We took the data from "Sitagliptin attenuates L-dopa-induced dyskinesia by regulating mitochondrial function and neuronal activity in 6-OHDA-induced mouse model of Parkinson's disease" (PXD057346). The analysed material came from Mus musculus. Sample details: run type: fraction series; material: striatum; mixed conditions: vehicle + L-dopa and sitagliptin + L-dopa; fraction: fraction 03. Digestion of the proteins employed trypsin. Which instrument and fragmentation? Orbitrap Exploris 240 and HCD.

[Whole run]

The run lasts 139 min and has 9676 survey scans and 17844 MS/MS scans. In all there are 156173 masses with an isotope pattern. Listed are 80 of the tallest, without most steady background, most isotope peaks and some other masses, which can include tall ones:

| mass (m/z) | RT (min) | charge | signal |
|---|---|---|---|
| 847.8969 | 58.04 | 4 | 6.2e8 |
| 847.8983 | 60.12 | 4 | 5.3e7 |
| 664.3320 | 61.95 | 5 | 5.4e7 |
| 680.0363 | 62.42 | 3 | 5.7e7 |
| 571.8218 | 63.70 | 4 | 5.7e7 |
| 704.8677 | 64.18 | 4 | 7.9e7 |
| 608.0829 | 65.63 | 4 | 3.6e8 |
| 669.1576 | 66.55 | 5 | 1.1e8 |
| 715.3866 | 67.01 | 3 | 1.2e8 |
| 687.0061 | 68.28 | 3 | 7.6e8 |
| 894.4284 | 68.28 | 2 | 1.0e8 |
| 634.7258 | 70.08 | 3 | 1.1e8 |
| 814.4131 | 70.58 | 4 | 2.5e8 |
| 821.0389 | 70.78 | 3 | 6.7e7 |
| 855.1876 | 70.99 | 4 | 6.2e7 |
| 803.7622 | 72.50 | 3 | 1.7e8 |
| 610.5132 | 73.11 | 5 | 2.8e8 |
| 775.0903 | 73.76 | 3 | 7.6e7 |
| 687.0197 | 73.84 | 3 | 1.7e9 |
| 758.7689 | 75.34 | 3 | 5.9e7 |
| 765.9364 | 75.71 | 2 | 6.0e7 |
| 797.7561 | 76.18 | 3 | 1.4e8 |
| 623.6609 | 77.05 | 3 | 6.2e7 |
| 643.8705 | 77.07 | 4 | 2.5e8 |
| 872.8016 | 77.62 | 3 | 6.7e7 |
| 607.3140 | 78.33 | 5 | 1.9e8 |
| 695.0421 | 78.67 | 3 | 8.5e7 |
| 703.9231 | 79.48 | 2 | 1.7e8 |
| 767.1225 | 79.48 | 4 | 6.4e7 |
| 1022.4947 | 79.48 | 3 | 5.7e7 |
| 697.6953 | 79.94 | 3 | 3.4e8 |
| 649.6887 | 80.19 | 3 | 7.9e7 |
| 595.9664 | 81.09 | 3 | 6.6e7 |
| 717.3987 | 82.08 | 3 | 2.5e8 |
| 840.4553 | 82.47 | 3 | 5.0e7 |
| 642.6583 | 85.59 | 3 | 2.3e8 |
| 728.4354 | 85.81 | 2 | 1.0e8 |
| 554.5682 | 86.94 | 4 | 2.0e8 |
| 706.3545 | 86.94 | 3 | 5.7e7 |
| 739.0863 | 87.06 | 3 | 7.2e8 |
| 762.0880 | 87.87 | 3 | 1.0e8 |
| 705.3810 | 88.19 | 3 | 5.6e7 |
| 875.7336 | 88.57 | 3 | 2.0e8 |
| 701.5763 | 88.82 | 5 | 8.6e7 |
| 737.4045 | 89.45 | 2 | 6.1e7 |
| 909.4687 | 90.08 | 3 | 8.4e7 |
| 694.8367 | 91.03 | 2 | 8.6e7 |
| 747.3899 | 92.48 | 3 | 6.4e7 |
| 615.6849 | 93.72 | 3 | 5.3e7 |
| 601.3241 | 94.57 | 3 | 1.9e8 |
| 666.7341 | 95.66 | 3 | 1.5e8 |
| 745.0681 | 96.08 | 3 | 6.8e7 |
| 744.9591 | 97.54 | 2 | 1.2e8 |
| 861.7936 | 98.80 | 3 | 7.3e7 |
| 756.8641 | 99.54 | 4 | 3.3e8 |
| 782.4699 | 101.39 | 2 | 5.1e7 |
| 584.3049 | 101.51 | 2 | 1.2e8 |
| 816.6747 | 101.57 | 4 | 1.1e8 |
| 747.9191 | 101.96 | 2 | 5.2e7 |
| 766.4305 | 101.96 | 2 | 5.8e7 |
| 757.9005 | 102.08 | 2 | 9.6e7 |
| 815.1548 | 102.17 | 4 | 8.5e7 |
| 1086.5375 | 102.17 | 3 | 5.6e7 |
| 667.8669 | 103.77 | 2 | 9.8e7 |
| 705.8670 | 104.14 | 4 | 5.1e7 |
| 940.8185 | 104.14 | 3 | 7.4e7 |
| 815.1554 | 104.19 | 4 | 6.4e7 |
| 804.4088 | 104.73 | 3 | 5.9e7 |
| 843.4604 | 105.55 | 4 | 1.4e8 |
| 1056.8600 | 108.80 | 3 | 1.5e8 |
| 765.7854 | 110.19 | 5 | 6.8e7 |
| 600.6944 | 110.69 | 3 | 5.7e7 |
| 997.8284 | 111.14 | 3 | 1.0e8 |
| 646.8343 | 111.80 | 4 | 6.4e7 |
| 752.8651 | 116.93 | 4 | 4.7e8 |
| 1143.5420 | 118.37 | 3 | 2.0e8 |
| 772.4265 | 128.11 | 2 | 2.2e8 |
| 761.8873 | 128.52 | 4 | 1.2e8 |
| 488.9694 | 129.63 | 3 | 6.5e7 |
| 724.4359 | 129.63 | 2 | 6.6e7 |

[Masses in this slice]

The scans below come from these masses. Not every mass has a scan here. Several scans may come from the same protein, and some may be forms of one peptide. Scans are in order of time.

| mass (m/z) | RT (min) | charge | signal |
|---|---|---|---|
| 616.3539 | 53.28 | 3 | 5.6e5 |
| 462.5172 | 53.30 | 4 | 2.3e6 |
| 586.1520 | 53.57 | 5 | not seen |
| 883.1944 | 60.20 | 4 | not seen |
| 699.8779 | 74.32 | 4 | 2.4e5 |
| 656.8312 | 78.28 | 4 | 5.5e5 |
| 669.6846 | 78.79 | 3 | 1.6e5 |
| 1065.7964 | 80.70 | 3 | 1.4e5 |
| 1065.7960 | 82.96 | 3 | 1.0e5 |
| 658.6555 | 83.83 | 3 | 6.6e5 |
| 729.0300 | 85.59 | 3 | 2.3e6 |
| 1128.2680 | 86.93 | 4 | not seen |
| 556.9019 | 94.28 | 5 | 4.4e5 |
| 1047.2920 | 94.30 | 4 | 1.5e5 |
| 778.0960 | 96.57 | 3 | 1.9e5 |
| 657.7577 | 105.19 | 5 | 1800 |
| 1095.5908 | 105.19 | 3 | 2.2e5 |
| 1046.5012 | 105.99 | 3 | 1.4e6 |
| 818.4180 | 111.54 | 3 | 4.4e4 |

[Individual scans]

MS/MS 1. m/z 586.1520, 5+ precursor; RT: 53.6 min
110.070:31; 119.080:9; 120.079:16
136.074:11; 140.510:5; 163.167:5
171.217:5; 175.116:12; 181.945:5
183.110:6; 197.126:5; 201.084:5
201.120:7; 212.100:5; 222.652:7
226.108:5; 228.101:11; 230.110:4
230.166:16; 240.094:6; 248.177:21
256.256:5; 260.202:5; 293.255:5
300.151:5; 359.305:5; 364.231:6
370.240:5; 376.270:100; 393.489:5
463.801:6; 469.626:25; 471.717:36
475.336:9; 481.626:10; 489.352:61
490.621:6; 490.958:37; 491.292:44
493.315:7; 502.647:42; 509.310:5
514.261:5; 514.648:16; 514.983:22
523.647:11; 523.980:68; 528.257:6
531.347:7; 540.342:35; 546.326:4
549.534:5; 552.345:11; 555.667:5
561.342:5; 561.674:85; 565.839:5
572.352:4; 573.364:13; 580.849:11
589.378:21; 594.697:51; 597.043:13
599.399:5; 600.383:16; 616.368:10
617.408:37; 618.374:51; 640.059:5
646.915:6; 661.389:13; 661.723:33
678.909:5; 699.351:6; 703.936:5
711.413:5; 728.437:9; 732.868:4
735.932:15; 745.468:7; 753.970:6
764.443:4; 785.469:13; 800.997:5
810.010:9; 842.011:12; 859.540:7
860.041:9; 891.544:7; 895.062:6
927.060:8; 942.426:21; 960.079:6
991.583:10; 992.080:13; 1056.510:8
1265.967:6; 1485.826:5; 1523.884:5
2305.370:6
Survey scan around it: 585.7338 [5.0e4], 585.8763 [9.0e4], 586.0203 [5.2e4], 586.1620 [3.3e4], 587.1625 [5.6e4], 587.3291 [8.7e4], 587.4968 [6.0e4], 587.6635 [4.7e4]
Labelled peaks: 376.270 is y1 +K[+229.1629], 489.352 is y2 +L, 617.408 is y3 +Q, 745.468 is y4 +Q, 678.909 is b5++, 735.932 is b6++ +N, 490.958 is b6+++, 785.469 is b7++ +V, 523.980 is b7+++, 842.011 is b8++ +L, 561.674 is b8+++, 891.544 is b9++ +V, 594.697 is b9+++, 927.060 is b10++ +A, 618.374 is b10+++, 991.583 is b11++ +E, 661.389 is b11+++, 599.399 is y3-H2O, 600.383 is y3-NH3, 728.437 is y4-NH3, 183.110 is internal VT-H2O, 201.084 is internal AE, 201.120 is internal VT, 212.100 is internal TQ-H2O, 230.110 is internal TQ, 300.151 is internal VAE, 110.070 is imm H, 230.166 is intact tag, 491.292 is b6+++ isotope, 992.080 is b11++ isotope
Likeliest peptide: [+229.1629]-K[+229.1629]K[+229.1629]M[+15.9949]QHNVLVAEVTQQLK[+229.1629] [99%]

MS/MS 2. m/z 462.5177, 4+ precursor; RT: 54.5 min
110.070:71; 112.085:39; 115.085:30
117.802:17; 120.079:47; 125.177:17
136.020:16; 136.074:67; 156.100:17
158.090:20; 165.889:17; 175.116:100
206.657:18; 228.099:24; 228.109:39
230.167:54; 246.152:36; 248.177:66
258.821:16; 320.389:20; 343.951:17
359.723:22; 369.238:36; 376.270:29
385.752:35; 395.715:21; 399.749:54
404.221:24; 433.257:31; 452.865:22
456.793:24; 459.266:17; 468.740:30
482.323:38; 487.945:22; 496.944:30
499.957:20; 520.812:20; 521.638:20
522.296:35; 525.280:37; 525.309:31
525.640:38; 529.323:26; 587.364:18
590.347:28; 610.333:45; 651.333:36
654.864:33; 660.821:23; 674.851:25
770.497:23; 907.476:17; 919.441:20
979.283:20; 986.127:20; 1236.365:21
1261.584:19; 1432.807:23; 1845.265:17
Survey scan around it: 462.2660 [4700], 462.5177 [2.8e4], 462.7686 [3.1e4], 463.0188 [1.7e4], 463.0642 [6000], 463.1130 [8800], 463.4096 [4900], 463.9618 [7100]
Labelled peaks: 175.116 is y1 +R, 246.152 is y2 +A, 522.296 is y4 +YL, 651.333 is y5 +E, 404.221 is y6++ +R, 468.740 is y7++ +E, 525.280 is y8++ +I, 610.333 is y10++ +GL, 674.851 is y11++ +E, 399.749 is b5++, 520.812 is b7++ +IE, 496.944 is b10+++ +REY, 158.090 is y1-NH3, 919.441 is y7-NH3, 482.323 is b2-NH3, 590.347 is b8-NH3++, 654.864 is b9-NH3++, 112.085 is imm R-NH3, 136.074 is imm Y, 230.167 is intact tag
Likeliest peptide: [+229.1629]-RIEGLIEREYLAR [99%]

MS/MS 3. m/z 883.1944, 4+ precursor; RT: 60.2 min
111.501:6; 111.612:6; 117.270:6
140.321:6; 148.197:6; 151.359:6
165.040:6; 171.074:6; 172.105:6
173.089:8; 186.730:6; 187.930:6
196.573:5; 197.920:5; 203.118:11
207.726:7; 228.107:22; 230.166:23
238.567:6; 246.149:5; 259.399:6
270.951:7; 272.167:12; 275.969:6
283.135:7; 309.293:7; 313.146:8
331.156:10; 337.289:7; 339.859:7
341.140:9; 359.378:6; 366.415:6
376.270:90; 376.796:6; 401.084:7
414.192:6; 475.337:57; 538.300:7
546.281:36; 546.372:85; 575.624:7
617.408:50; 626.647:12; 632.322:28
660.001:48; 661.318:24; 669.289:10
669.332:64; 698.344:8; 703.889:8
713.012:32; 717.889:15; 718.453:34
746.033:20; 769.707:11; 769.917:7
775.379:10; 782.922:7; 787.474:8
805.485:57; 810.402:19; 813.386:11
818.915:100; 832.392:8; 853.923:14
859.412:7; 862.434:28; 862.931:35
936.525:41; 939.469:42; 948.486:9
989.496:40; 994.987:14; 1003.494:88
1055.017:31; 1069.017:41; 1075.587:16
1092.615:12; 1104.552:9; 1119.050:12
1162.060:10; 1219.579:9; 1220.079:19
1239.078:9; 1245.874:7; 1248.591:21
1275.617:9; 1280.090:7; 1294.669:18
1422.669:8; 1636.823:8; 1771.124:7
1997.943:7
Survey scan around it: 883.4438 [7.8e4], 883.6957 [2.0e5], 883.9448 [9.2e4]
Labelled peaks: 376.270 is y1 +K[+229.1629], 475.337 is y2 +V, 546.372 is y3 +A, 617.408 is y4 +A, 718.453 is y5 +T, 805.485 is y6 +S, 936.525 is y7 +M, 1092.615 is y9 +GV, 1294.669 is y11 +SN[+0.9840], 661.318 is b3 +[+229.1629]-C[+57.0215]RD, 1075.587 is b5 +GK[+229.1629], 538.300 is b5++, 717.889 is b8++ +PYV, 1636.823 is b10 +SD, 818.915 is b10++, 546.281 is b10+++, 862.434 is b11++ +S, 939.469 is b13++ +PG, 626.647 is b13+++, 1003.494 is b14++ +Q, 669.332 is b14+++, 1069.017 is b15++ +M, 713.012 is b15+++, 746.033 is b16+++ +V, 1162.060 is b17++ +S, 1219.579 is b18++ +N[+0.9840], 813.386 is b18+++, 832.392 is b19+++ +G, 787.474 is y6-H2O, 810.402 is b10-NH3++, 853.923 is b11-NH3++, 994.987 is b14-NH3++, 1239.078 is b19-H2O++, 173.089 is internal TA, 283.135 is internal PGQ, 331.156 is internal STAA, 230.166 is intact tag, 862.931 is b11++ isotope, 1220.079 is b18++ isotope
Likeliest peptide: [+229.1629]-C[+57.0215]RDGK[+229.1629]PYVSDSPGQMVSN[+0.9840]GVMSTAAVK[+229.1629] [90%]

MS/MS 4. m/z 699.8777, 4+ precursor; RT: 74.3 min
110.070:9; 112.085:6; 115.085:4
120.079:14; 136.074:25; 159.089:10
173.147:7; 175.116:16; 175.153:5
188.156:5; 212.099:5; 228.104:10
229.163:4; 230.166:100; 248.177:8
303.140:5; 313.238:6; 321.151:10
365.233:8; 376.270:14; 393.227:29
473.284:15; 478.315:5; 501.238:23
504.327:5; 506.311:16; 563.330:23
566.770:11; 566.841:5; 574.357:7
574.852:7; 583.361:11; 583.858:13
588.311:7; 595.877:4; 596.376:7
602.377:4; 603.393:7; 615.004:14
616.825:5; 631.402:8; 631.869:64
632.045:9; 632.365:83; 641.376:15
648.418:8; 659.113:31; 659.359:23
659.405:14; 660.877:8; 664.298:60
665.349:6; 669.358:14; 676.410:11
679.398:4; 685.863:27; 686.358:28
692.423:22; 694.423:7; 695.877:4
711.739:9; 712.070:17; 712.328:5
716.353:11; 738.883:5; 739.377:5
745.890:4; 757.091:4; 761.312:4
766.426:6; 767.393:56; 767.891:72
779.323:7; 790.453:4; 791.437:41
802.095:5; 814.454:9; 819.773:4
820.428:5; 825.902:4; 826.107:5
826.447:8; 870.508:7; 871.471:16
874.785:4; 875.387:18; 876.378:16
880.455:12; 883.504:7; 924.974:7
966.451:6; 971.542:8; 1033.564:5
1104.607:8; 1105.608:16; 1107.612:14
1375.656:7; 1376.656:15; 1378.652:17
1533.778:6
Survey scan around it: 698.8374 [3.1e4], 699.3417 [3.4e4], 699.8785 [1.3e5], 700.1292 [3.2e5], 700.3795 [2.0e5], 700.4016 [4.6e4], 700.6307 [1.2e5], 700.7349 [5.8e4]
Labelled peaks: 501.238 is y3 +YRY, 664.298 is y4 +Y, 875.387 is y6 +PN, 616.825 is y7++ +K[+229.1629], 738.883 is y9++ +PF, 1533.778 is y10 +G, 767.393 is y10++, 669.358 is y12+++ +K[+229.1629]N[+0.9840], 802.095 is y16+++, 393.227 is b1 +[+229.1629]-Y, 506.311 is b2 +L, 563.330 is b3 +G, 676.410 is b4 +L, 791.437 is b5 +N[+0.9840], 574.852 is b6++ +K[+229.1629], 632.365 is b7++ +N[+0.9840], 660.877 is b8++ +G, 641.376 is b11+++ +PFK[+229.1629], 711.739 is b13+++ +PN, 321.151 is y2-NH3, 761.312 is y5-NH3, 365.233 is a1, 478.315 is a2, 648.418 is a4, 588.311 is internal N[+0.9840]K[+229.1629]N[+0.9840], 602.377 is internal PFK[+229.1629], 112.085 is imm R-NH3, 120.079 is imm F, 136.074 is imm Y, 230.166 is intact tag, 712.070 is b13+++ isotope, 767.891 is y10++ isotope
Likeliest peptide: [+229.1629]-YLGLN[+0.9840]K[+229.1629]N[+0.9840]GPFK[+229.1629]PNYYRY [95%]; [+229.1629]-YLGLNK[+229.1629]N[+0.9840]GPFK[+229.1629]PN[+0.9840]YYRY [5%]
The peaks do not settle the modification site.

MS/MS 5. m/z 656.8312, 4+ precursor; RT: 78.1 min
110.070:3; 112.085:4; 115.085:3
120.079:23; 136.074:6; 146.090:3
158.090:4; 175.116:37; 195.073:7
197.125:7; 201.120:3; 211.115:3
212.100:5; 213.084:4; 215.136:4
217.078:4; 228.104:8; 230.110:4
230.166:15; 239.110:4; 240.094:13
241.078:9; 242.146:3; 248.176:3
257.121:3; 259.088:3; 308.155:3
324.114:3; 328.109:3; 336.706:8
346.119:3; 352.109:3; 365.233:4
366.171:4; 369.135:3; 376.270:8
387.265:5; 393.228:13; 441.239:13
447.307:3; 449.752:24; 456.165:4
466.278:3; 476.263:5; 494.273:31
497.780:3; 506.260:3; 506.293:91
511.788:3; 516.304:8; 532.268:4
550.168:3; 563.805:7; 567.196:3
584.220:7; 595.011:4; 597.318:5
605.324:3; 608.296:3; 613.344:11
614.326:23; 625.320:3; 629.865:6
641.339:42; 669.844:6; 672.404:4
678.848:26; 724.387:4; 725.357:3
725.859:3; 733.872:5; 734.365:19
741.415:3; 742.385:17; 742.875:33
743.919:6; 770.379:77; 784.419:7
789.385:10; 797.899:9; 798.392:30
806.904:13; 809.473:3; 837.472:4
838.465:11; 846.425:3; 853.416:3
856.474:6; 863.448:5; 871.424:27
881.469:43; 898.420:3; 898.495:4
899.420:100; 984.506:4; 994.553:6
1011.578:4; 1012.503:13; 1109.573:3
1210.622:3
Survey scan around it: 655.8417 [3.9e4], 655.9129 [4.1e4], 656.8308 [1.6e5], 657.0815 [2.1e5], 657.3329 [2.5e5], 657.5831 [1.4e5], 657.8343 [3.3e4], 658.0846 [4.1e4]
Labelled peaks: 175.116 is y1 +R, 387.265 is y3 +LV, 516.304 is y4 +E, 672.404 is y5 +R, 336.706 is y5++, 898.495 is y7 +PE, 449.752 is y7++, 1011.578 is y8 +I, 506.293 is y8++, 563.805 is y9++ +D, 614.326 is y10++ +T, 678.848 is y11++ +E, 742.875 is y12++ +Q, 806.904 is y13++ +Q, 863.448 is y14++ +I, 393.228 is b1 +[+229.1629]-Y, 494.273 is b2 +T, 641.339 is b3 +F, 770.379 is b4 +E, 899.420 is b5 +E, 1012.503 is b6 +I, 158.090 is y1-NH3, 784.419 is y6-NH3, 881.469 is y7-NH3, 441.239 is y7-NH3++, 994.553 is y8-NH3, 497.780 is y8-NH3++, 1109.573 is y9-NH3, 1210.622 is y10-NH3, 605.324 is y10-H2O++, 669.844 is y11-H2O++, 733.872 is y12-H2O++, 734.365 is y12-NH3++, 797.899 is y13-H2O++, 798.392 is y13-NH3++, 476.263 is b2-H2O, 365.233 is a1, 466.278 is a2, 613.344 is a3, 742.385 is a4, 871.424 is a5, 984.506 is a6, 217.078 is internal TD, 241.078 is internal EE-H2O, 242.146 is internal IQ, 257.121 is internal QQ, 259.088 is internal EE, 328.109 is internal ETD-H2O, 346.119 is internal ETD, 625.320 is internal PEREL, 724.387 is internal PERELV, 112.085 is imm R-NH3, 120.079 is imm F, 136.074 is imm Y, 230.166 is intact tag
Likeliest peptide: [+229.1629]-YTFEEIQQETDIPERELVR [99%]

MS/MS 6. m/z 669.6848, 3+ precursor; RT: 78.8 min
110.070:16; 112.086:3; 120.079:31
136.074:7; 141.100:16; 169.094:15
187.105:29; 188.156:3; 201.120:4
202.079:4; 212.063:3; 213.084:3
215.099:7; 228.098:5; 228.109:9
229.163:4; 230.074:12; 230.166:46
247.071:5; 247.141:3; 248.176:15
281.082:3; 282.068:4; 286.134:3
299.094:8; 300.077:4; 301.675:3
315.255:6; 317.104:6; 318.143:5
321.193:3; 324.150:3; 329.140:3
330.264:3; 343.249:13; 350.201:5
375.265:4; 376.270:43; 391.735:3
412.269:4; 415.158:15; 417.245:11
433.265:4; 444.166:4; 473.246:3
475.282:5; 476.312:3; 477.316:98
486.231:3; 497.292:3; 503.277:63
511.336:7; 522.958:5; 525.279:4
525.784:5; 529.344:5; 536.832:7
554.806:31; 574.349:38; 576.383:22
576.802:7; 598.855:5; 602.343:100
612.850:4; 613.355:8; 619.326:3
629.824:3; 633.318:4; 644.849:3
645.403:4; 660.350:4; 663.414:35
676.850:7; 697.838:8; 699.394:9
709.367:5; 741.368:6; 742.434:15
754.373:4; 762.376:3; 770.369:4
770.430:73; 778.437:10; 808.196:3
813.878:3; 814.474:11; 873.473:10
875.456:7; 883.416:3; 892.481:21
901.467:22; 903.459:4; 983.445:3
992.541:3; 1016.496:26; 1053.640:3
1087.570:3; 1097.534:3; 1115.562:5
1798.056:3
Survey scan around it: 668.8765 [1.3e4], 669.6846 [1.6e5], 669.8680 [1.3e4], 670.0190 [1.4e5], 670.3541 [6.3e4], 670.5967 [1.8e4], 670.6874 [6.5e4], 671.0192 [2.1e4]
Labelled peaks: 376.270 is y1 +K[+229.1629], 477.316 is y2 +T, 576.383 is y3 +V, 663.414 is y4 +S, 778.437 is y5 +D, 892.481 is y6 +N, 343.249 is b1 +[+229.1629]-L, 503.277 is b2 +C[+57.0215], 602.343 is b3 +V, 699.394 is b4 +P, 770.430 is b5 +A, 901.467 is b6 +M, 1016.496 is b7 +N[+0.9840], 1115.562 is b8 +V, 645.403 is y4-H2O, 875.456 is y6-NH3, 315.255 is a1, 475.282 is a2, 574.349 is a3, 742.434 is a5, 873.473 is a6, 1087.570 is a8, 141.100 is internal PA-CO, 169.094 is internal PA, 187.105 is internal SV, 201.120 is internal VT, 202.079 is internal ND-CO, 215.099 is internal N[+0.9840]V, 230.074 is internal ND, 247.071 is internal MN[+0.9840], 299.094 is internal NDS-H2O, 317.104 is internal NDS, 329.140 is internal N[+0.9840]VN, 415.158 is internal PAMN[+0.9840], 444.166 is internal N[+0.9840]VND, 230.166 is intact tag
Likeliest peptide: [+229.1629]-LC[+57.0215]VPAMN[+0.9840]VNDSVTK[+229.1629] [99%]

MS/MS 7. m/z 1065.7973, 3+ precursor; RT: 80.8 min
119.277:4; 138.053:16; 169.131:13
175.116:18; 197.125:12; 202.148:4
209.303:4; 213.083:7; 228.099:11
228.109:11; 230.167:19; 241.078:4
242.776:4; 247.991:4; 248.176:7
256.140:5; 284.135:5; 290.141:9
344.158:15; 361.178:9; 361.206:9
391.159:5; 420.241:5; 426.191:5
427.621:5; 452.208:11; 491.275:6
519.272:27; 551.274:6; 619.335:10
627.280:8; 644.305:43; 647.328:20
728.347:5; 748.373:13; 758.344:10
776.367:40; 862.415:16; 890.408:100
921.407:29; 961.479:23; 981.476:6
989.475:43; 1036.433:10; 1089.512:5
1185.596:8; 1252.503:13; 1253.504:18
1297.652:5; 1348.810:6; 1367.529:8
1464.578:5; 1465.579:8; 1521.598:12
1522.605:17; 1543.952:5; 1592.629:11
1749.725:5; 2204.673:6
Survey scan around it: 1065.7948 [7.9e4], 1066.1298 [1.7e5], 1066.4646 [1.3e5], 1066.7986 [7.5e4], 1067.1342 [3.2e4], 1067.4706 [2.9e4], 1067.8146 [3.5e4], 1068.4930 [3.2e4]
Labelled peaks: 175.116 is y1 +R, 290.141 is y2 +D, 361.178 is y3 +A, 644.305 is y5 +PW, 758.344 is y6 +N, 921.407 is y7 +Y, 1036.433 is y8 +D, 1252.503 is y10 +SE, 1367.529 is y11 +D, 1464.578 is y12 +P, 1521.598 is y13 +G, 1592.629 is y14 +A, 361.206 is b1 +[+229.1629]-M, 519.272 is b3 +SA, 647.328 is b4 +Q, 776.367 is b5 +E, 890.408 is b6 +N, 989.475 is b7 +V, 1185.596 is b9 +PV, 627.280 is y5-NH3, 420.241 is a2, 491.275 is a3, 619.335 is a4, 748.373 is a5, 862.415 is a6, 961.479 is a7, 169.131 is internal VP-CO, 197.125 is internal VP, 213.083 is internal PD, 256.140 is internal PW-CO, 284.135 is internal PW, 344.158 is internal PVM[+15.9949], 230.167 is intact tag, 1253.504 is y10 isotope, 1465.579 is y12 isotope, 1522.605 is y13 isotope
Likeliest peptide: [+229.1629]-MSAQENVPVM[+15.9949]N[+0.9840]GVAGPDSEDYNPWADR [85%]; something else [15%]

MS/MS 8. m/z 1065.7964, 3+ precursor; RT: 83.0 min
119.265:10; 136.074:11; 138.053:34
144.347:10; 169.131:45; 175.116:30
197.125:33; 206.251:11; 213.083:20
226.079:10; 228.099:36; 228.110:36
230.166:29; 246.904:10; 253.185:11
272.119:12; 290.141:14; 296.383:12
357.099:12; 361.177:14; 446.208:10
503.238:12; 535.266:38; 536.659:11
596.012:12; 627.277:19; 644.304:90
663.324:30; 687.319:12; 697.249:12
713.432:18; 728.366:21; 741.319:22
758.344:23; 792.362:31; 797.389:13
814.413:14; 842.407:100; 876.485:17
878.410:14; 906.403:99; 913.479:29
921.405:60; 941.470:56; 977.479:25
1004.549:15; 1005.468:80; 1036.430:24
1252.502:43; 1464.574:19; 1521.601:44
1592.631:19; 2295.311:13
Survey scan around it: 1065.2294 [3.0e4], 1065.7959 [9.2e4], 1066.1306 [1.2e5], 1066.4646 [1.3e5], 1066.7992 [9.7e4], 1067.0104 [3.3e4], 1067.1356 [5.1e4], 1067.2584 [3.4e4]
The same precursor as scan 7, but 2 min later. A modification may sit on another residue here, which would move the fragments between the two sites. Shared peaks include scan 7's y5, y6, y7, y8, y10, y12, y13 and y14.
Labelled peaks: 175.116 is y1 +R, 290.141 is y2 +D, 361.177 is y3 +A, 644.304 is y5 +PW, 758.344 is y6 +N, 921.405 is y7 +Y, 1036.430 is y8 +D, 1252.502 is y10 +SE, 1464.574 is y12 +PD, 1521.601 is y13 +G, 1592.631 is y14 +A, 535.266 is b3 +[+229.1629]-M[+15.9949]SA, 663.324 is b4 +Q, 792.362 is b5 +E, 906.403 is b6 +N, 1005.468 is b7 +V, 627.277 is y5-NH3, 741.319 is y6-NH3, 728.366 is b5-CH4SO, 842.407 is b6-CH4SO, 941.470 is b7-CH4SO, 878.410 is a6, 977.479 is a7, 169.131 is internal VP-CO, 197.125 is internal VP, 213.083 is internal PD, 272.119 is internal N[+0.9840]GV, 136.074 is imm Y, 230.166 is intact tag
Likeliest peptide: [+229.1629]-M[+15.9949]SAQENVPVMN[+0.9840]GVAGPDSEDYNPWADR [90%]

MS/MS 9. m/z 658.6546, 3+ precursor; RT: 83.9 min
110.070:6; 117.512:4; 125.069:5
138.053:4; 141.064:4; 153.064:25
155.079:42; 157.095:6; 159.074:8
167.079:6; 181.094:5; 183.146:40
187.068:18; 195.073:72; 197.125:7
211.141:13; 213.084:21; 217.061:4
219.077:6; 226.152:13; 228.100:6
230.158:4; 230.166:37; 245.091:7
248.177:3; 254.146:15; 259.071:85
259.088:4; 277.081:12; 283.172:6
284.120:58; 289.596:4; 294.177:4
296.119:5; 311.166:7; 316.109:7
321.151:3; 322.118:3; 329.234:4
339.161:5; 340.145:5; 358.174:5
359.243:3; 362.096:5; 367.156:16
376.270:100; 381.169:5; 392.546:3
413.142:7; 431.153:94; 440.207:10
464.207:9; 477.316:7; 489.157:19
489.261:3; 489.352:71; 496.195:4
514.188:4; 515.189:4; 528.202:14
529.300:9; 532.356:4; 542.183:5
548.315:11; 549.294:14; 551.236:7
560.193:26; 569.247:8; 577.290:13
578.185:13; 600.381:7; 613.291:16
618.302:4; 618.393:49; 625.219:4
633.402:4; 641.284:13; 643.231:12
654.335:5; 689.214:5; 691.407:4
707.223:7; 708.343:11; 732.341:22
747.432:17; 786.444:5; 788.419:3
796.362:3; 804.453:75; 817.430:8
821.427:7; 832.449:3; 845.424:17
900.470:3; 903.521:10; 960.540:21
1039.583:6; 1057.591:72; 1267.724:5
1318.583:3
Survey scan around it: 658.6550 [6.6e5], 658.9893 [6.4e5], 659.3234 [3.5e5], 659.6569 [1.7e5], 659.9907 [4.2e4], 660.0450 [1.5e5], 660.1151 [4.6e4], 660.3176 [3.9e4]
Labelled peaks: 376.270 is y1 +K[+229.1629], 489.352 is y2 +L, 618.393 is y3 +E, 747.432 is y4 +E, 804.453 is y5 +G, 903.521 is y6 +V, 960.540 is y7 +G, 1057.591 is y8 +P, 529.300 is y8++, 1267.724 is y10 +PL, 277.081 is b2 +[+42.0106]-SM[+15.9949], 489.157 is b4 +PD, 560.193 is b5 +A, 707.223 is b6 +M[+15.9949], 359.243 is y1-NH3, 600.381 is y3-H2O, 786.444 is y5-H2O, 1039.583 is y8-H2O, 213.084 is b2-CH4SO, 259.071 is b2-H2O, 496.195 is b5-CH4SO, 542.183 is b5-H2O, 643.231 is b6-CH4SO, 689.214 is b6-H2O, 155.079 is internal PG, 157.095 is internal GV, 159.074 is internal DA-CO, 183.146 is internal PL-CO, 187.068 is internal DA, 211.141 is internal PL, 219.077 is internal AM[+15.9949], 245.091 is internal M[+15.9949]P, 254.146 is internal PGV, 259.088 is internal EE, 284.120 is internal PDA, 311.166 is internal PGVG, 316.109 is internal GEE, 358.174 is internal M[+15.9949]PL, 431.153 is internal M[+15.9949]PDA, 440.207 is internal PGVGE, 528.202 is internal PDAM[+15.9949]P, 569.247 is internal PGVGEE, 641.284 is internal PDAM[+15.9949]PL, 230.166 is intact tag
Likeliest peptide: [+42.0106]-SM[+15.9949]PDAM[+15.9949]PLPGVGEELK[+229.1629] [99%]

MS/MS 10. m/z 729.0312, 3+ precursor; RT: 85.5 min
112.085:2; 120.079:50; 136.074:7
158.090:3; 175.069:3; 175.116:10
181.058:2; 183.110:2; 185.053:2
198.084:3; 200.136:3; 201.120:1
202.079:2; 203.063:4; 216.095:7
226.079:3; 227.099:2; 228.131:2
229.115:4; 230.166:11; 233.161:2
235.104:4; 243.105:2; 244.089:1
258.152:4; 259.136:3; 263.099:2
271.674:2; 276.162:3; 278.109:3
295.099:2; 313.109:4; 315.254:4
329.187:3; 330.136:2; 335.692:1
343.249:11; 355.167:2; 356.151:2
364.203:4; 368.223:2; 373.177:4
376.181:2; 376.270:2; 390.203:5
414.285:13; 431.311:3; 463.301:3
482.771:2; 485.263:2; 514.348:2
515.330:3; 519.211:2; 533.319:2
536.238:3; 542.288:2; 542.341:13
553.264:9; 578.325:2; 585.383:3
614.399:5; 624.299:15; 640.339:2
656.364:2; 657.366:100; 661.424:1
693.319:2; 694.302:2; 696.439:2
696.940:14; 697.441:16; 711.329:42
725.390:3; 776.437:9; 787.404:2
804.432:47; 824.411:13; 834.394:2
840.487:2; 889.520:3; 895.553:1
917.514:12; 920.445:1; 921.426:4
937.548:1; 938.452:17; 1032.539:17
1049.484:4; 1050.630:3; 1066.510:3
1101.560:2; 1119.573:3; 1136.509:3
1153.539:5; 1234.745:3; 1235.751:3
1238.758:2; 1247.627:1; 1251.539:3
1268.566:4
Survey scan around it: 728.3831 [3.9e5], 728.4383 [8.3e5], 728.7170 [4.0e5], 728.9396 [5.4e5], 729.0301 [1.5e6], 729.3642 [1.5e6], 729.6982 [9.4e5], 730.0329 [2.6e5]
Labelled peaks: 175.116 is y1 +R, 276.162 is y2 +T, 390.203 is y3 +N, 553.264 is y4 +Y, 624.299 is y5 +A, 711.329 is y6 +S, 824.411 is y7 +L, 938.452 is y8 +N, 1066.510 is y9 +Q, 1153.539 is y10 +S, 1268.566 is y11 +D, 343.249 is b1 +[+229.1629]-L, 414.285 is b2 +A, 542.341 is b3 +Q, 657.366 is b4 +D, 804.432 is b5 +F, 917.514 is b6 +L, 1032.539 is b7 +D, 1119.573 is b8 +S, 1247.627 is b9 +Q, 158.090 is y1-NH3, 258.152 is y2-H2O, 259.136 is y2-NH3, 373.177 is y3-NH3, 536.238 is y4-NH3, 693.319 is y6-H2O, 694.302 is y6-NH3, 920.445 is y8-H2O, 921.426 is y8-NH3, 1049.484 is y9-NH3, 1136.509 is y10-NH3, 1251.539 is y11-NH3, 640.339 is b4-NH3, 787.404 is b5-NH3, 1101.560 is b8-H2O, 315.254 is a1, 514.348 is a3, 776.437 is a5, 889.520 is a6, 175.069 is internal DS-CO, 183.110 is internal LS-H2O, 185.053 is internal DS-H2O, 198.084 is internal SQ-H2O, 200.136 is internal NL-CO, 201.120 is internal LS, 203.063 is internal DS, 216.095 is internal SQ, 228.131 is internal NL, 229.115 is internal LD, 235.104 is internal AY, 243.105 is internal QN, 244.089 is internal QD, 263.099 is internal DF, 278.109 is internal YN, 330.136 is internal SQN, 376.181 is internal DFL, 112.085 is imm R-NH3, 120.079 is imm F, 136.074 is imm Y, 230.166 is intact tag
Likeliest peptide: [+229.1629]-LAQDFLDSQNLSAYNTR [99%]

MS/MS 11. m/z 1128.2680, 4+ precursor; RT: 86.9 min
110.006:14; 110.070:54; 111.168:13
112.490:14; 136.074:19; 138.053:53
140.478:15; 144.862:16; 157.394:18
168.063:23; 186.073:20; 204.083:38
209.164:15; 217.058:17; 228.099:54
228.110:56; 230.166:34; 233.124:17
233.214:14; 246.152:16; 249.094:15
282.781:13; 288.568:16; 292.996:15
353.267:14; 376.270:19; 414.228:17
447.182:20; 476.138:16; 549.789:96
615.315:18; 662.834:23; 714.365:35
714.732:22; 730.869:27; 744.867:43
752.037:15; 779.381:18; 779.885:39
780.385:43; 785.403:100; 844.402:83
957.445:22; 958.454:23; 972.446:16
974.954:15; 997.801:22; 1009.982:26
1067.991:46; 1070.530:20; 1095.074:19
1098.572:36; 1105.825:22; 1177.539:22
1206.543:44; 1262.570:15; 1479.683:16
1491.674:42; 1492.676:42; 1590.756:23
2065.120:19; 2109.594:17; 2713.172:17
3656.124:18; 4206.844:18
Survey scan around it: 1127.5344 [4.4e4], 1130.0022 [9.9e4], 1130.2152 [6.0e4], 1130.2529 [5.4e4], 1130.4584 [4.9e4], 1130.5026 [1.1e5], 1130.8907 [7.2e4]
Labelled peaks: 246.152 is y2 +AR, 714.365 is y6, 785.403 is y7 +A, 957.445 is y9 +GD, 1070.530 is y10 +I, 1491.674 is y13 +YEE, 1098.572 is b7, 549.789 is b7++, 662.834 is b9++ +EP, 779.885 is b11++ +YA, 844.402 is b12++ +E, 1009.982 is b15++ +PYA, 1177.539 is b18++ +DYG, 447.182 is internal PYAD, 110.070 is imm H, 136.074 is imm Y, 230.166 is intact tag, 780.385 is b11++ isotope, 958.454 is y9 isotope, 1492.676 is y13 isotope
Likeliest peptide: [+229.1629]-LFHRAEDEPYAEPYADYGGLQEHVYEEIGDAPELEAR via the M+2 peak [85%]; [+229.1629]-LFHRAEDEPYAEPYADYGGLQ[+0.9840]EHVYEEIGDAPELEAR via the M+1 peak [5%]
A deamidated peptide is hard to tell from a heavier isotope of the unmodified one.

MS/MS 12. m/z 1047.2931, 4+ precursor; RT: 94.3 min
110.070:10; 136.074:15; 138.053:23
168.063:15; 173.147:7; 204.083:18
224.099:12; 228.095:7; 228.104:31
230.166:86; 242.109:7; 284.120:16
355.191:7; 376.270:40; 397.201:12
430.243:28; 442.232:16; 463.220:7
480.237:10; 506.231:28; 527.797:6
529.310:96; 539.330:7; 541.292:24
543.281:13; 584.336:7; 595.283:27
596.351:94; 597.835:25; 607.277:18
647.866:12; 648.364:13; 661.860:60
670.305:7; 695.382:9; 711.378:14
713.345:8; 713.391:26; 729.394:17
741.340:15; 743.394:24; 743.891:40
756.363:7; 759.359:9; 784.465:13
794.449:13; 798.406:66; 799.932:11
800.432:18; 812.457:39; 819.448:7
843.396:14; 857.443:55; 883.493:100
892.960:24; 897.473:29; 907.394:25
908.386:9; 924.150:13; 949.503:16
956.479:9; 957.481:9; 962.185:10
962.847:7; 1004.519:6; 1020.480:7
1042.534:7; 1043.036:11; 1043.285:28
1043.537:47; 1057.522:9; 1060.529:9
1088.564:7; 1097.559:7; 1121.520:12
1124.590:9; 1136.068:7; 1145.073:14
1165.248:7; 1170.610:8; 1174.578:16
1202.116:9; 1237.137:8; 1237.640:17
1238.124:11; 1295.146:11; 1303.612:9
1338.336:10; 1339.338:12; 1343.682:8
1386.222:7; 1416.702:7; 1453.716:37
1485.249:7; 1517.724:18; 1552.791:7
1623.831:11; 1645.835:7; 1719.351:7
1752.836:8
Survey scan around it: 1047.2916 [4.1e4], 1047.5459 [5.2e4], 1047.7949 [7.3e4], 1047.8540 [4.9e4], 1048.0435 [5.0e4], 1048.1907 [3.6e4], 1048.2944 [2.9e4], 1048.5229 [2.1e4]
Labelled peaks: 376.270 is y1 +K[+229.1629], 539.330 is y2 +Y, 596.351 is y3 +G, 711.378 is y4 +D, 798.406 is y5 +S, 897.473 is y6 +V, 1060.529 is y7 +Y, 1174.578 is y8 +N, 1303.612 is y9 +E, 1416.702 is y10 +L, 1145.073 is y16++, 1237.137 is y18++ +AI, 595.283 is b3 +[+229.1629]-YSD, 541.292 is b5++ +K[+229.1629]E, 597.835 is b6++ +L, 661.860 is b7++ +Q, 743.394 is b8++ +Y, 799.932 is b9++ +I, 857.443 is b10++ +D, 892.960 is b11++ +A, 949.503 is b12++ +I, 819.448 is b15+++ +SNK[+229.1629], 924.150 is b18+++ +QGE, 1042.534 is y7-H2O, 1136.068 is y16-H2O++, 1043.036 is p-NH3++++, 136.074 is imm Y, 230.166 is intact tag, 743.891 is b8++ isotope, 800.432 is b9++ isotope, 1043.285 is p-NH3++++ isotope, 1043.537 is p-NH3++++ 2nd isotope, 1237.640 is y18++ isotope
Likeliest peptide: [+229.1629]-YSDK[+229.1629]ELQYIDAISNK[+229.1629]QGELENYVSDGYK[+229.1629] [99%]

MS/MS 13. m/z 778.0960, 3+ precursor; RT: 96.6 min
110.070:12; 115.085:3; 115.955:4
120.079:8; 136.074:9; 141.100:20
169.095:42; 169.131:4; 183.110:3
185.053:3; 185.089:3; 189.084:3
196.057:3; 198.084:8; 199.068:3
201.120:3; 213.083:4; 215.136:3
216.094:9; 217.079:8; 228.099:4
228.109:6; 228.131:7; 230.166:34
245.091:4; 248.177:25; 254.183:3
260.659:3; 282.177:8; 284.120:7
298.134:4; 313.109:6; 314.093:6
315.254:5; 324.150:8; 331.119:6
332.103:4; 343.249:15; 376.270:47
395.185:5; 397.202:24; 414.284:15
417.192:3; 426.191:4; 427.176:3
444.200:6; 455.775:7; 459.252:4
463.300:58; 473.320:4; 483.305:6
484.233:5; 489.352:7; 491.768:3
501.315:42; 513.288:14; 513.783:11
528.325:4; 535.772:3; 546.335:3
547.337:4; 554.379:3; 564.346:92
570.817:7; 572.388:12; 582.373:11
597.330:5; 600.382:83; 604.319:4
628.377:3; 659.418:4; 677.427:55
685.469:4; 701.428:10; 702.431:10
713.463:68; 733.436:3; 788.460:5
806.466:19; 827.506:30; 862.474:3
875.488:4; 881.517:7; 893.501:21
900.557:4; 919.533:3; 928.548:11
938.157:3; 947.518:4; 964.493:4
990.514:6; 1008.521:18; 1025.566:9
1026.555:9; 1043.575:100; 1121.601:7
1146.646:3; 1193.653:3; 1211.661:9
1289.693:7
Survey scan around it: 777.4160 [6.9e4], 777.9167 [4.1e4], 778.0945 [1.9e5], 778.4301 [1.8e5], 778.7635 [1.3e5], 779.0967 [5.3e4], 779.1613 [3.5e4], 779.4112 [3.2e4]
Labelled peaks: 376.270 is y1 +K[+229.1629], 463.300 is y2 +S, 564.346 is y3 +T, 677.427 is y4 +L, 806.466 is y5 +E, 893.501 is y6 +S, 1008.521 is y7 +D, 1121.601 is y8 +L, 1289.693 is y10 +PA, 343.249 is b1 +[+229.1629]-L, 414.284 is b2 +A, 501.315 is b3 +S, 600.382 is b4 +V, 713.463 is b5 +L, 827.506 is b6 +N, 928.548 is b7 +T, 1043.575 is b8 +D, 1211.661 is b10 +PA, 546.335 is y3-H2O, 659.418 is y4-H2O, 788.460 is y5-H2O, 875.488 is y6-H2O, 990.514 is y7-H2O, 483.305 is b3-H2O, 582.373 is b4-H2O, 1025.566 is b8-H2O, 1026.555 is b8-NH3, 1193.653 is b10-H2O, 315.254 is a1, 473.320 is a3, 572.388 is a4, 685.469 is a5, 900.557 is a7, 141.100 is internal PA-CO, 169.095 is internal PA, 185.089 is internal DP-CO, 189.084 is internal TS, 198.084 is internal NT-H2O, 199.068 is internal TD-H2O, 213.083 is internal DP, 215.136 is internal LT, 216.094 is internal NT, 217.079 is internal TD, 228.131 is internal LN, 282.177 is internal PAL, 284.120 is internal DPA, 313.109 is internal NTD-H2O, 314.093 is internal DSE-H2O, 331.119 is internal NTD, 332.103 is internal DSE, 397.202 is internal DPAL, 444.200 is internal LNTD, 484.233 is internal PALDS, 230.166 is intact tag
Likeliest peptide: [+229.1629]-LASVLNTDPALDSELTSK[+229.1629] [99%]

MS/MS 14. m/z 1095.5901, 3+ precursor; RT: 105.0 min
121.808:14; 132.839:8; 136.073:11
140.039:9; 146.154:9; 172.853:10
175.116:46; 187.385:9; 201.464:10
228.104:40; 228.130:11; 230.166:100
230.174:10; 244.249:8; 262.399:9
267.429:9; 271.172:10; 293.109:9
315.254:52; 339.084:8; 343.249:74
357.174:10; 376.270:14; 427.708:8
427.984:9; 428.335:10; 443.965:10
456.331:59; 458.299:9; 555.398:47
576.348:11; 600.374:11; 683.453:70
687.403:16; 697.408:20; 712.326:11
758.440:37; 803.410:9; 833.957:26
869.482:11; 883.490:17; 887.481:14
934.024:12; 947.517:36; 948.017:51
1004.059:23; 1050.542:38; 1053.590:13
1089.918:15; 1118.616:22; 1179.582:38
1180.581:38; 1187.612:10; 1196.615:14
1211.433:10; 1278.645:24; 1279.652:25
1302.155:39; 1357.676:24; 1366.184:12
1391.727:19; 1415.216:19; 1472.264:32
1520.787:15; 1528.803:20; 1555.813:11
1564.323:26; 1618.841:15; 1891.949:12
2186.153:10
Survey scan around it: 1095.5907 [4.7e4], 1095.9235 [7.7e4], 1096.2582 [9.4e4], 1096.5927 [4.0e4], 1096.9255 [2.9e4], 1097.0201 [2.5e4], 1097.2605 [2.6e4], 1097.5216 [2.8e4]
Labelled peaks: 175.116 is y1 +R, 458.299 is y4 +GLI, 600.374 is y6 +AA, 687.403 is y7 +S, 758.440 is y8 +A, 887.481 is y9 +E, 1050.542 is y10 +Y, 1179.582 is y11 +E, 1278.645 is y12 +V, 1391.727 is y13 +L, 1618.841 is y15 +VQ, 1891.949 is y18 +GSE, 1415.216 is y26++, 343.249 is b1 +[+229.1629]-L, 456.331 is b2 +I, 555.398 is b3 +V, 683.453 is b4 +Q, 576.348 is b8++, 697.408 is b10++ +LE, 833.957 is b13++ +GSE, 883.490 is b14++ +V, 947.517 is b15++ +Q, 1004.059 is b16++ +L, 1053.590 is b17++ +V, 1555.813 is b27++, 271.172 is y2-NH3, 315.254 is a1, 428.335 is a2, 1089.918 is p-NH3+++, 228.130 is internal VQ, 293.109 is internal EY, 357.174 is internal EVQ, 136.073 is imm Y, 230.166 is intact tag, 948.017 is b15++ isotope, 1180.581 is y11 isotope, 1279.652 is y12 isotope
Likeliest peptide: [+229.1629]-LIVQPNTRLEGSEVQLVEYEASAAGLIR [99%]

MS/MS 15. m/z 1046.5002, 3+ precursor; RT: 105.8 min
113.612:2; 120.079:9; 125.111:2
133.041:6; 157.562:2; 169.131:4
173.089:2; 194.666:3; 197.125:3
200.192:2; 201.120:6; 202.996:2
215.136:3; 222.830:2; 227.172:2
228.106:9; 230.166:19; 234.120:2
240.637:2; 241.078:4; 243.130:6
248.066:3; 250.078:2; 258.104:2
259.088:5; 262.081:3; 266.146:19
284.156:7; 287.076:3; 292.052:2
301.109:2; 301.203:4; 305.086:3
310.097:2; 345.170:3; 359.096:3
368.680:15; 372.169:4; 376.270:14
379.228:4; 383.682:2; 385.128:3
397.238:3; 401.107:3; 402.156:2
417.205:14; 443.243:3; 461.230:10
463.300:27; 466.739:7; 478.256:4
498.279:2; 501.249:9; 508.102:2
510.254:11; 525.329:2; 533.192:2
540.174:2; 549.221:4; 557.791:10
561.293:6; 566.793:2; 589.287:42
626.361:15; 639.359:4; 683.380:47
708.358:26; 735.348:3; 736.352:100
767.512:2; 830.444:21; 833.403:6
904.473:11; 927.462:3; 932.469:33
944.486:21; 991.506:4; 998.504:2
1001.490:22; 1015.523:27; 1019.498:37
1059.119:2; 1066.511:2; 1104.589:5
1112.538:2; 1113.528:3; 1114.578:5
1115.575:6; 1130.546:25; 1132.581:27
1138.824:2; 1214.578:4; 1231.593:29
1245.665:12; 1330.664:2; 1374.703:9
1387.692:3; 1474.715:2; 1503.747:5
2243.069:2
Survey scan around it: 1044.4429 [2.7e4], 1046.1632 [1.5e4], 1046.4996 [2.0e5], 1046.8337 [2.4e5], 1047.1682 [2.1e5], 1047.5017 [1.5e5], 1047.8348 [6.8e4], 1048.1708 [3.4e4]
Labelled peaks: 376.270 is y1 +K[+229.1629], 463.300 is y2 +S, 626.361 is y3 +Y, 683.380 is y4 +G, 830.444 is y5 +F, 944.486 is y6 +N, 1015.523 is y7 +A, 1130.546 is y8 +D, 1231.593 is y9 +T, 1330.664 is y10 +V, 1387.692 is y11 +G, 1474.715 is y12 +S, 301.203 is b1 +[+229.1629]-A, 461.230 is b2 +C[+57.0215], 589.287 is b3 +Q, 736.352 is b4 +F, 833.403 is b5 +P, 932.469 is b6 +V, 1019.498 is b7 +S, 1132.581 is b8 +L, 1245.665 is b9 +L, 1374.703 is b10 +E, 1503.747 is b11 +E, 927.462 is y6-NH3, 998.504 is y7-NH3, 1112.538 is y8-H2O, 1113.528 is y8-NH3, 1214.578 is y9-NH3, 1001.490 is b7-H2O, 1114.578 is b8-H2O, 561.293 is a3, 708.358 is a4, 904.473 is a6, 991.506 is a7, 1104.589 is a8, 169.131 is internal PV-CO, 197.125 is internal PV, 201.120 is internal SL, 215.136 is internal LE-CO, 227.172 is internal LL, 241.078 is internal EE-H2O, 243.130 is internal LE, 248.066 is internal C[+57.0215]S, 259.088 is internal EE, 266.146 is internal PVS-H2O, 284.156 is internal PVS, 287.076 is internal C[+57.0215]SG-H2O, 301.109 is internal DAN, 305.086 is internal C[+57.0215]SG, 345.170 is internal SGVT, 372.169 is internal LEE, 397.238 is internal PVSL, 402.156 is internal TDAN, 443.243 is internal SLLE, 639.359 is internal PVSLLE, 120.079 is imm F, 133.041 is imm C(cam), 230.166 is intact tag, 1115.575 is b8-H2O isotope
Likeliest peptide: [+229.1629]-AC[+57.0215]QFPVSLLEEC[+57.0215]SGVTDANFGYSK[+229.1629] [99%]

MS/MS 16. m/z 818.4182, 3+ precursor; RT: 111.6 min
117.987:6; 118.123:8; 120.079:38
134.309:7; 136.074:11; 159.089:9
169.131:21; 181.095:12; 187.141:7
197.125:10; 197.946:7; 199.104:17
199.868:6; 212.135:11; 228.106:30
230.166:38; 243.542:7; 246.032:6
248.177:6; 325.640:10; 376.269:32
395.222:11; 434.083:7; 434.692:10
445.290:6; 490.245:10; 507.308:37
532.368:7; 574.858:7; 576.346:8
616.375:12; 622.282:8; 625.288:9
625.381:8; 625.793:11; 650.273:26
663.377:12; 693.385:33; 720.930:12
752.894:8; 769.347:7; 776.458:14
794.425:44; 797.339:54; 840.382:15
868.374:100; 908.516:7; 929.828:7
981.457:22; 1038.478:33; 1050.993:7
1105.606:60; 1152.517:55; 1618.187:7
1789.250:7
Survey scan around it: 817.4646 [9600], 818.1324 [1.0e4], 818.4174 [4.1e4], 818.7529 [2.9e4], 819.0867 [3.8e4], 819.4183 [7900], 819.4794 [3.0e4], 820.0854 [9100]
Labelled peaks: 376.269 is y1 +K[+229.1629], 507.308 is y2 +M, 693.385 is y3 +W, 794.425 is y4 +T, 1105.606 is y7 +PTI, 490.245 is b2 +[+229.1629]-ME, 650.273 is b3 +C[+57.0215], 797.339 is b4 +F, 868.374 is b5 +A, 981.457 is b6 +L, 1038.478 is b7 +G, 1152.517 is b8 +N, 622.282 is a3, 769.347 is a4, 840.382 is a5, 169.131 is internal PV-CO, 181.095 is internal PT-H2O, 197.125 is internal PV, 199.104 is internal PT, 395.222 is internal PVPT, 120.079 is imm F, 159.089 is imm W, 230.166 is intact tag
Likeliest peptide: [+229.1629]-MEC[+57.0215]FALGNPVPTITWMK[+229.1629] [99%]

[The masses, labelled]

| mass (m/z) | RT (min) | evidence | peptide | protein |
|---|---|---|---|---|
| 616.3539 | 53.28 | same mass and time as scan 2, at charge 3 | [+229.1629]-RIEGLIEREYLAR | Cul3 |
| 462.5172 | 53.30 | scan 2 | [+229.1629]-RIEGLIEREYLAR | Cul3 |
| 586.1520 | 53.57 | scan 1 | [+229.1629]-K[+229.1629]K[+229.1629]M[+15.9949]QHNVLVAEVTQQLK[+229.1629] | Cul3 |
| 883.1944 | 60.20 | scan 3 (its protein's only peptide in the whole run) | [+229.1629]-C[+57.0215]RDGK[+229.1629]PYVSDSPGQMVSN[+0.9840]GVMSTAAVK[+229.1629] | Btbd8 (rests on one peptide) |
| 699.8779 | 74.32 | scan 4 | [+229.1629]-YLGLN[+0.9840]K[+229.1629]N[+0.9840]GPFK[+229.1629]PNYYRY (site uncertain) | Ahcyl1 (or a close relative) |
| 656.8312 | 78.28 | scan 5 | [+229.1629]-YTFEEIQQETDIPERELVR | Cul3 |
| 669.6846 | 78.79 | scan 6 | [+229.1629]-LC[+57.0215]VPAMN[+0.9840]VNDSVTK[+229.1629] | Ahcyl1 (or a close relative) |
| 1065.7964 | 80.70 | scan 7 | [+229.1629]-MSAQENVPVM[+15.9949]N[+0.9840]GVAGPDSEDYNPWADR | Baiap2 |
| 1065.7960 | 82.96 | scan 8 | [+229.1629]-M[+15.9949]SAQENVPVMN[+0.9840]GVAGPDSEDYNPWADR | Baiap2 |
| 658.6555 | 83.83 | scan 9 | [+42.0106]-SM[+15.9949]PDAM[+15.9949]PLPGVGEELK[+229.1629] | Ahcyl1 |
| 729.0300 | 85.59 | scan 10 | [+229.1629]-LAQDFLDSQNLSAYNTR | Dpp3 |
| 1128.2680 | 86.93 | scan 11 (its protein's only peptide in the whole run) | [+229.1629]-LFHRAEDEPYAEPYADYGGLQEHVYEEIGDAPELEAR via the M+2 peak | Apba1 (rests on one peptide) |
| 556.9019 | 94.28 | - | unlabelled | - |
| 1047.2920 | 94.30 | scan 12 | [+229.1629]-YSDK[+229.1629]ELQYIDAISNK[+229.1629]QGELENYVSDGYK[+229.1629] | Baiap2 |
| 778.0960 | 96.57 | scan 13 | [+229.1629]-LASVLNTDPALDSELTSK[+229.1629] | Dpp3 |
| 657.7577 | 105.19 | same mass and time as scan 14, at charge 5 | [+229.1629]-LIVQPNTRLEGSEVQLVEYEASAAGLIR | Dpp3 |
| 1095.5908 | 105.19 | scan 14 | [+229.1629]-LIVQPNTRLEGSEVQLVEYEASAAGLIR | Dpp3 |
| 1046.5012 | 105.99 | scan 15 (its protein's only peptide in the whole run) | [+229.1629]-AC[+57.0215]QFPVSLLEEC[+57.0215]SGVTDANFGYSK[+229.1629] | Atp1b3 (rests on one peptide) |
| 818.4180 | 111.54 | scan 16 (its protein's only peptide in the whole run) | [+229.1629]-MEC[+57.0215]FALGNPVPTITWMK[+229.1629] | Cntn5 (rests on one peptide) |

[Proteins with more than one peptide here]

- Scans 1, 2 and 5: 3 peptides of Cullin-3 (Cul3, Q9JLV5). These scans cover residues 611-629, 715-731 and 744-756 of its 768 residues.
- Scans 4, 6 and 9: 3 peptides of S-adenosylhomocysteine hydrolase-like protein 1 (Ahcyl1, Q80SW1). These scans cover residues 2-17, 271-284 and 514-530 of its 530 residues. 2 of the peptides could also come from a close relative.
- Scans 7, 8 and 12: 2 peptides of BAR/IMD domain-containing adapter protein 2 (Baiap2, Q8BKX1). These scans cover residues 157-184 and 291-317 of its 535 residues.
- Scans 10, 13 and 14: 3 peptides of Dipeptidyl peptidase 3 (Dpp3, Q99KK7). These scans cover residues 183-199, 216-233 and 671-698 of its 738 residues.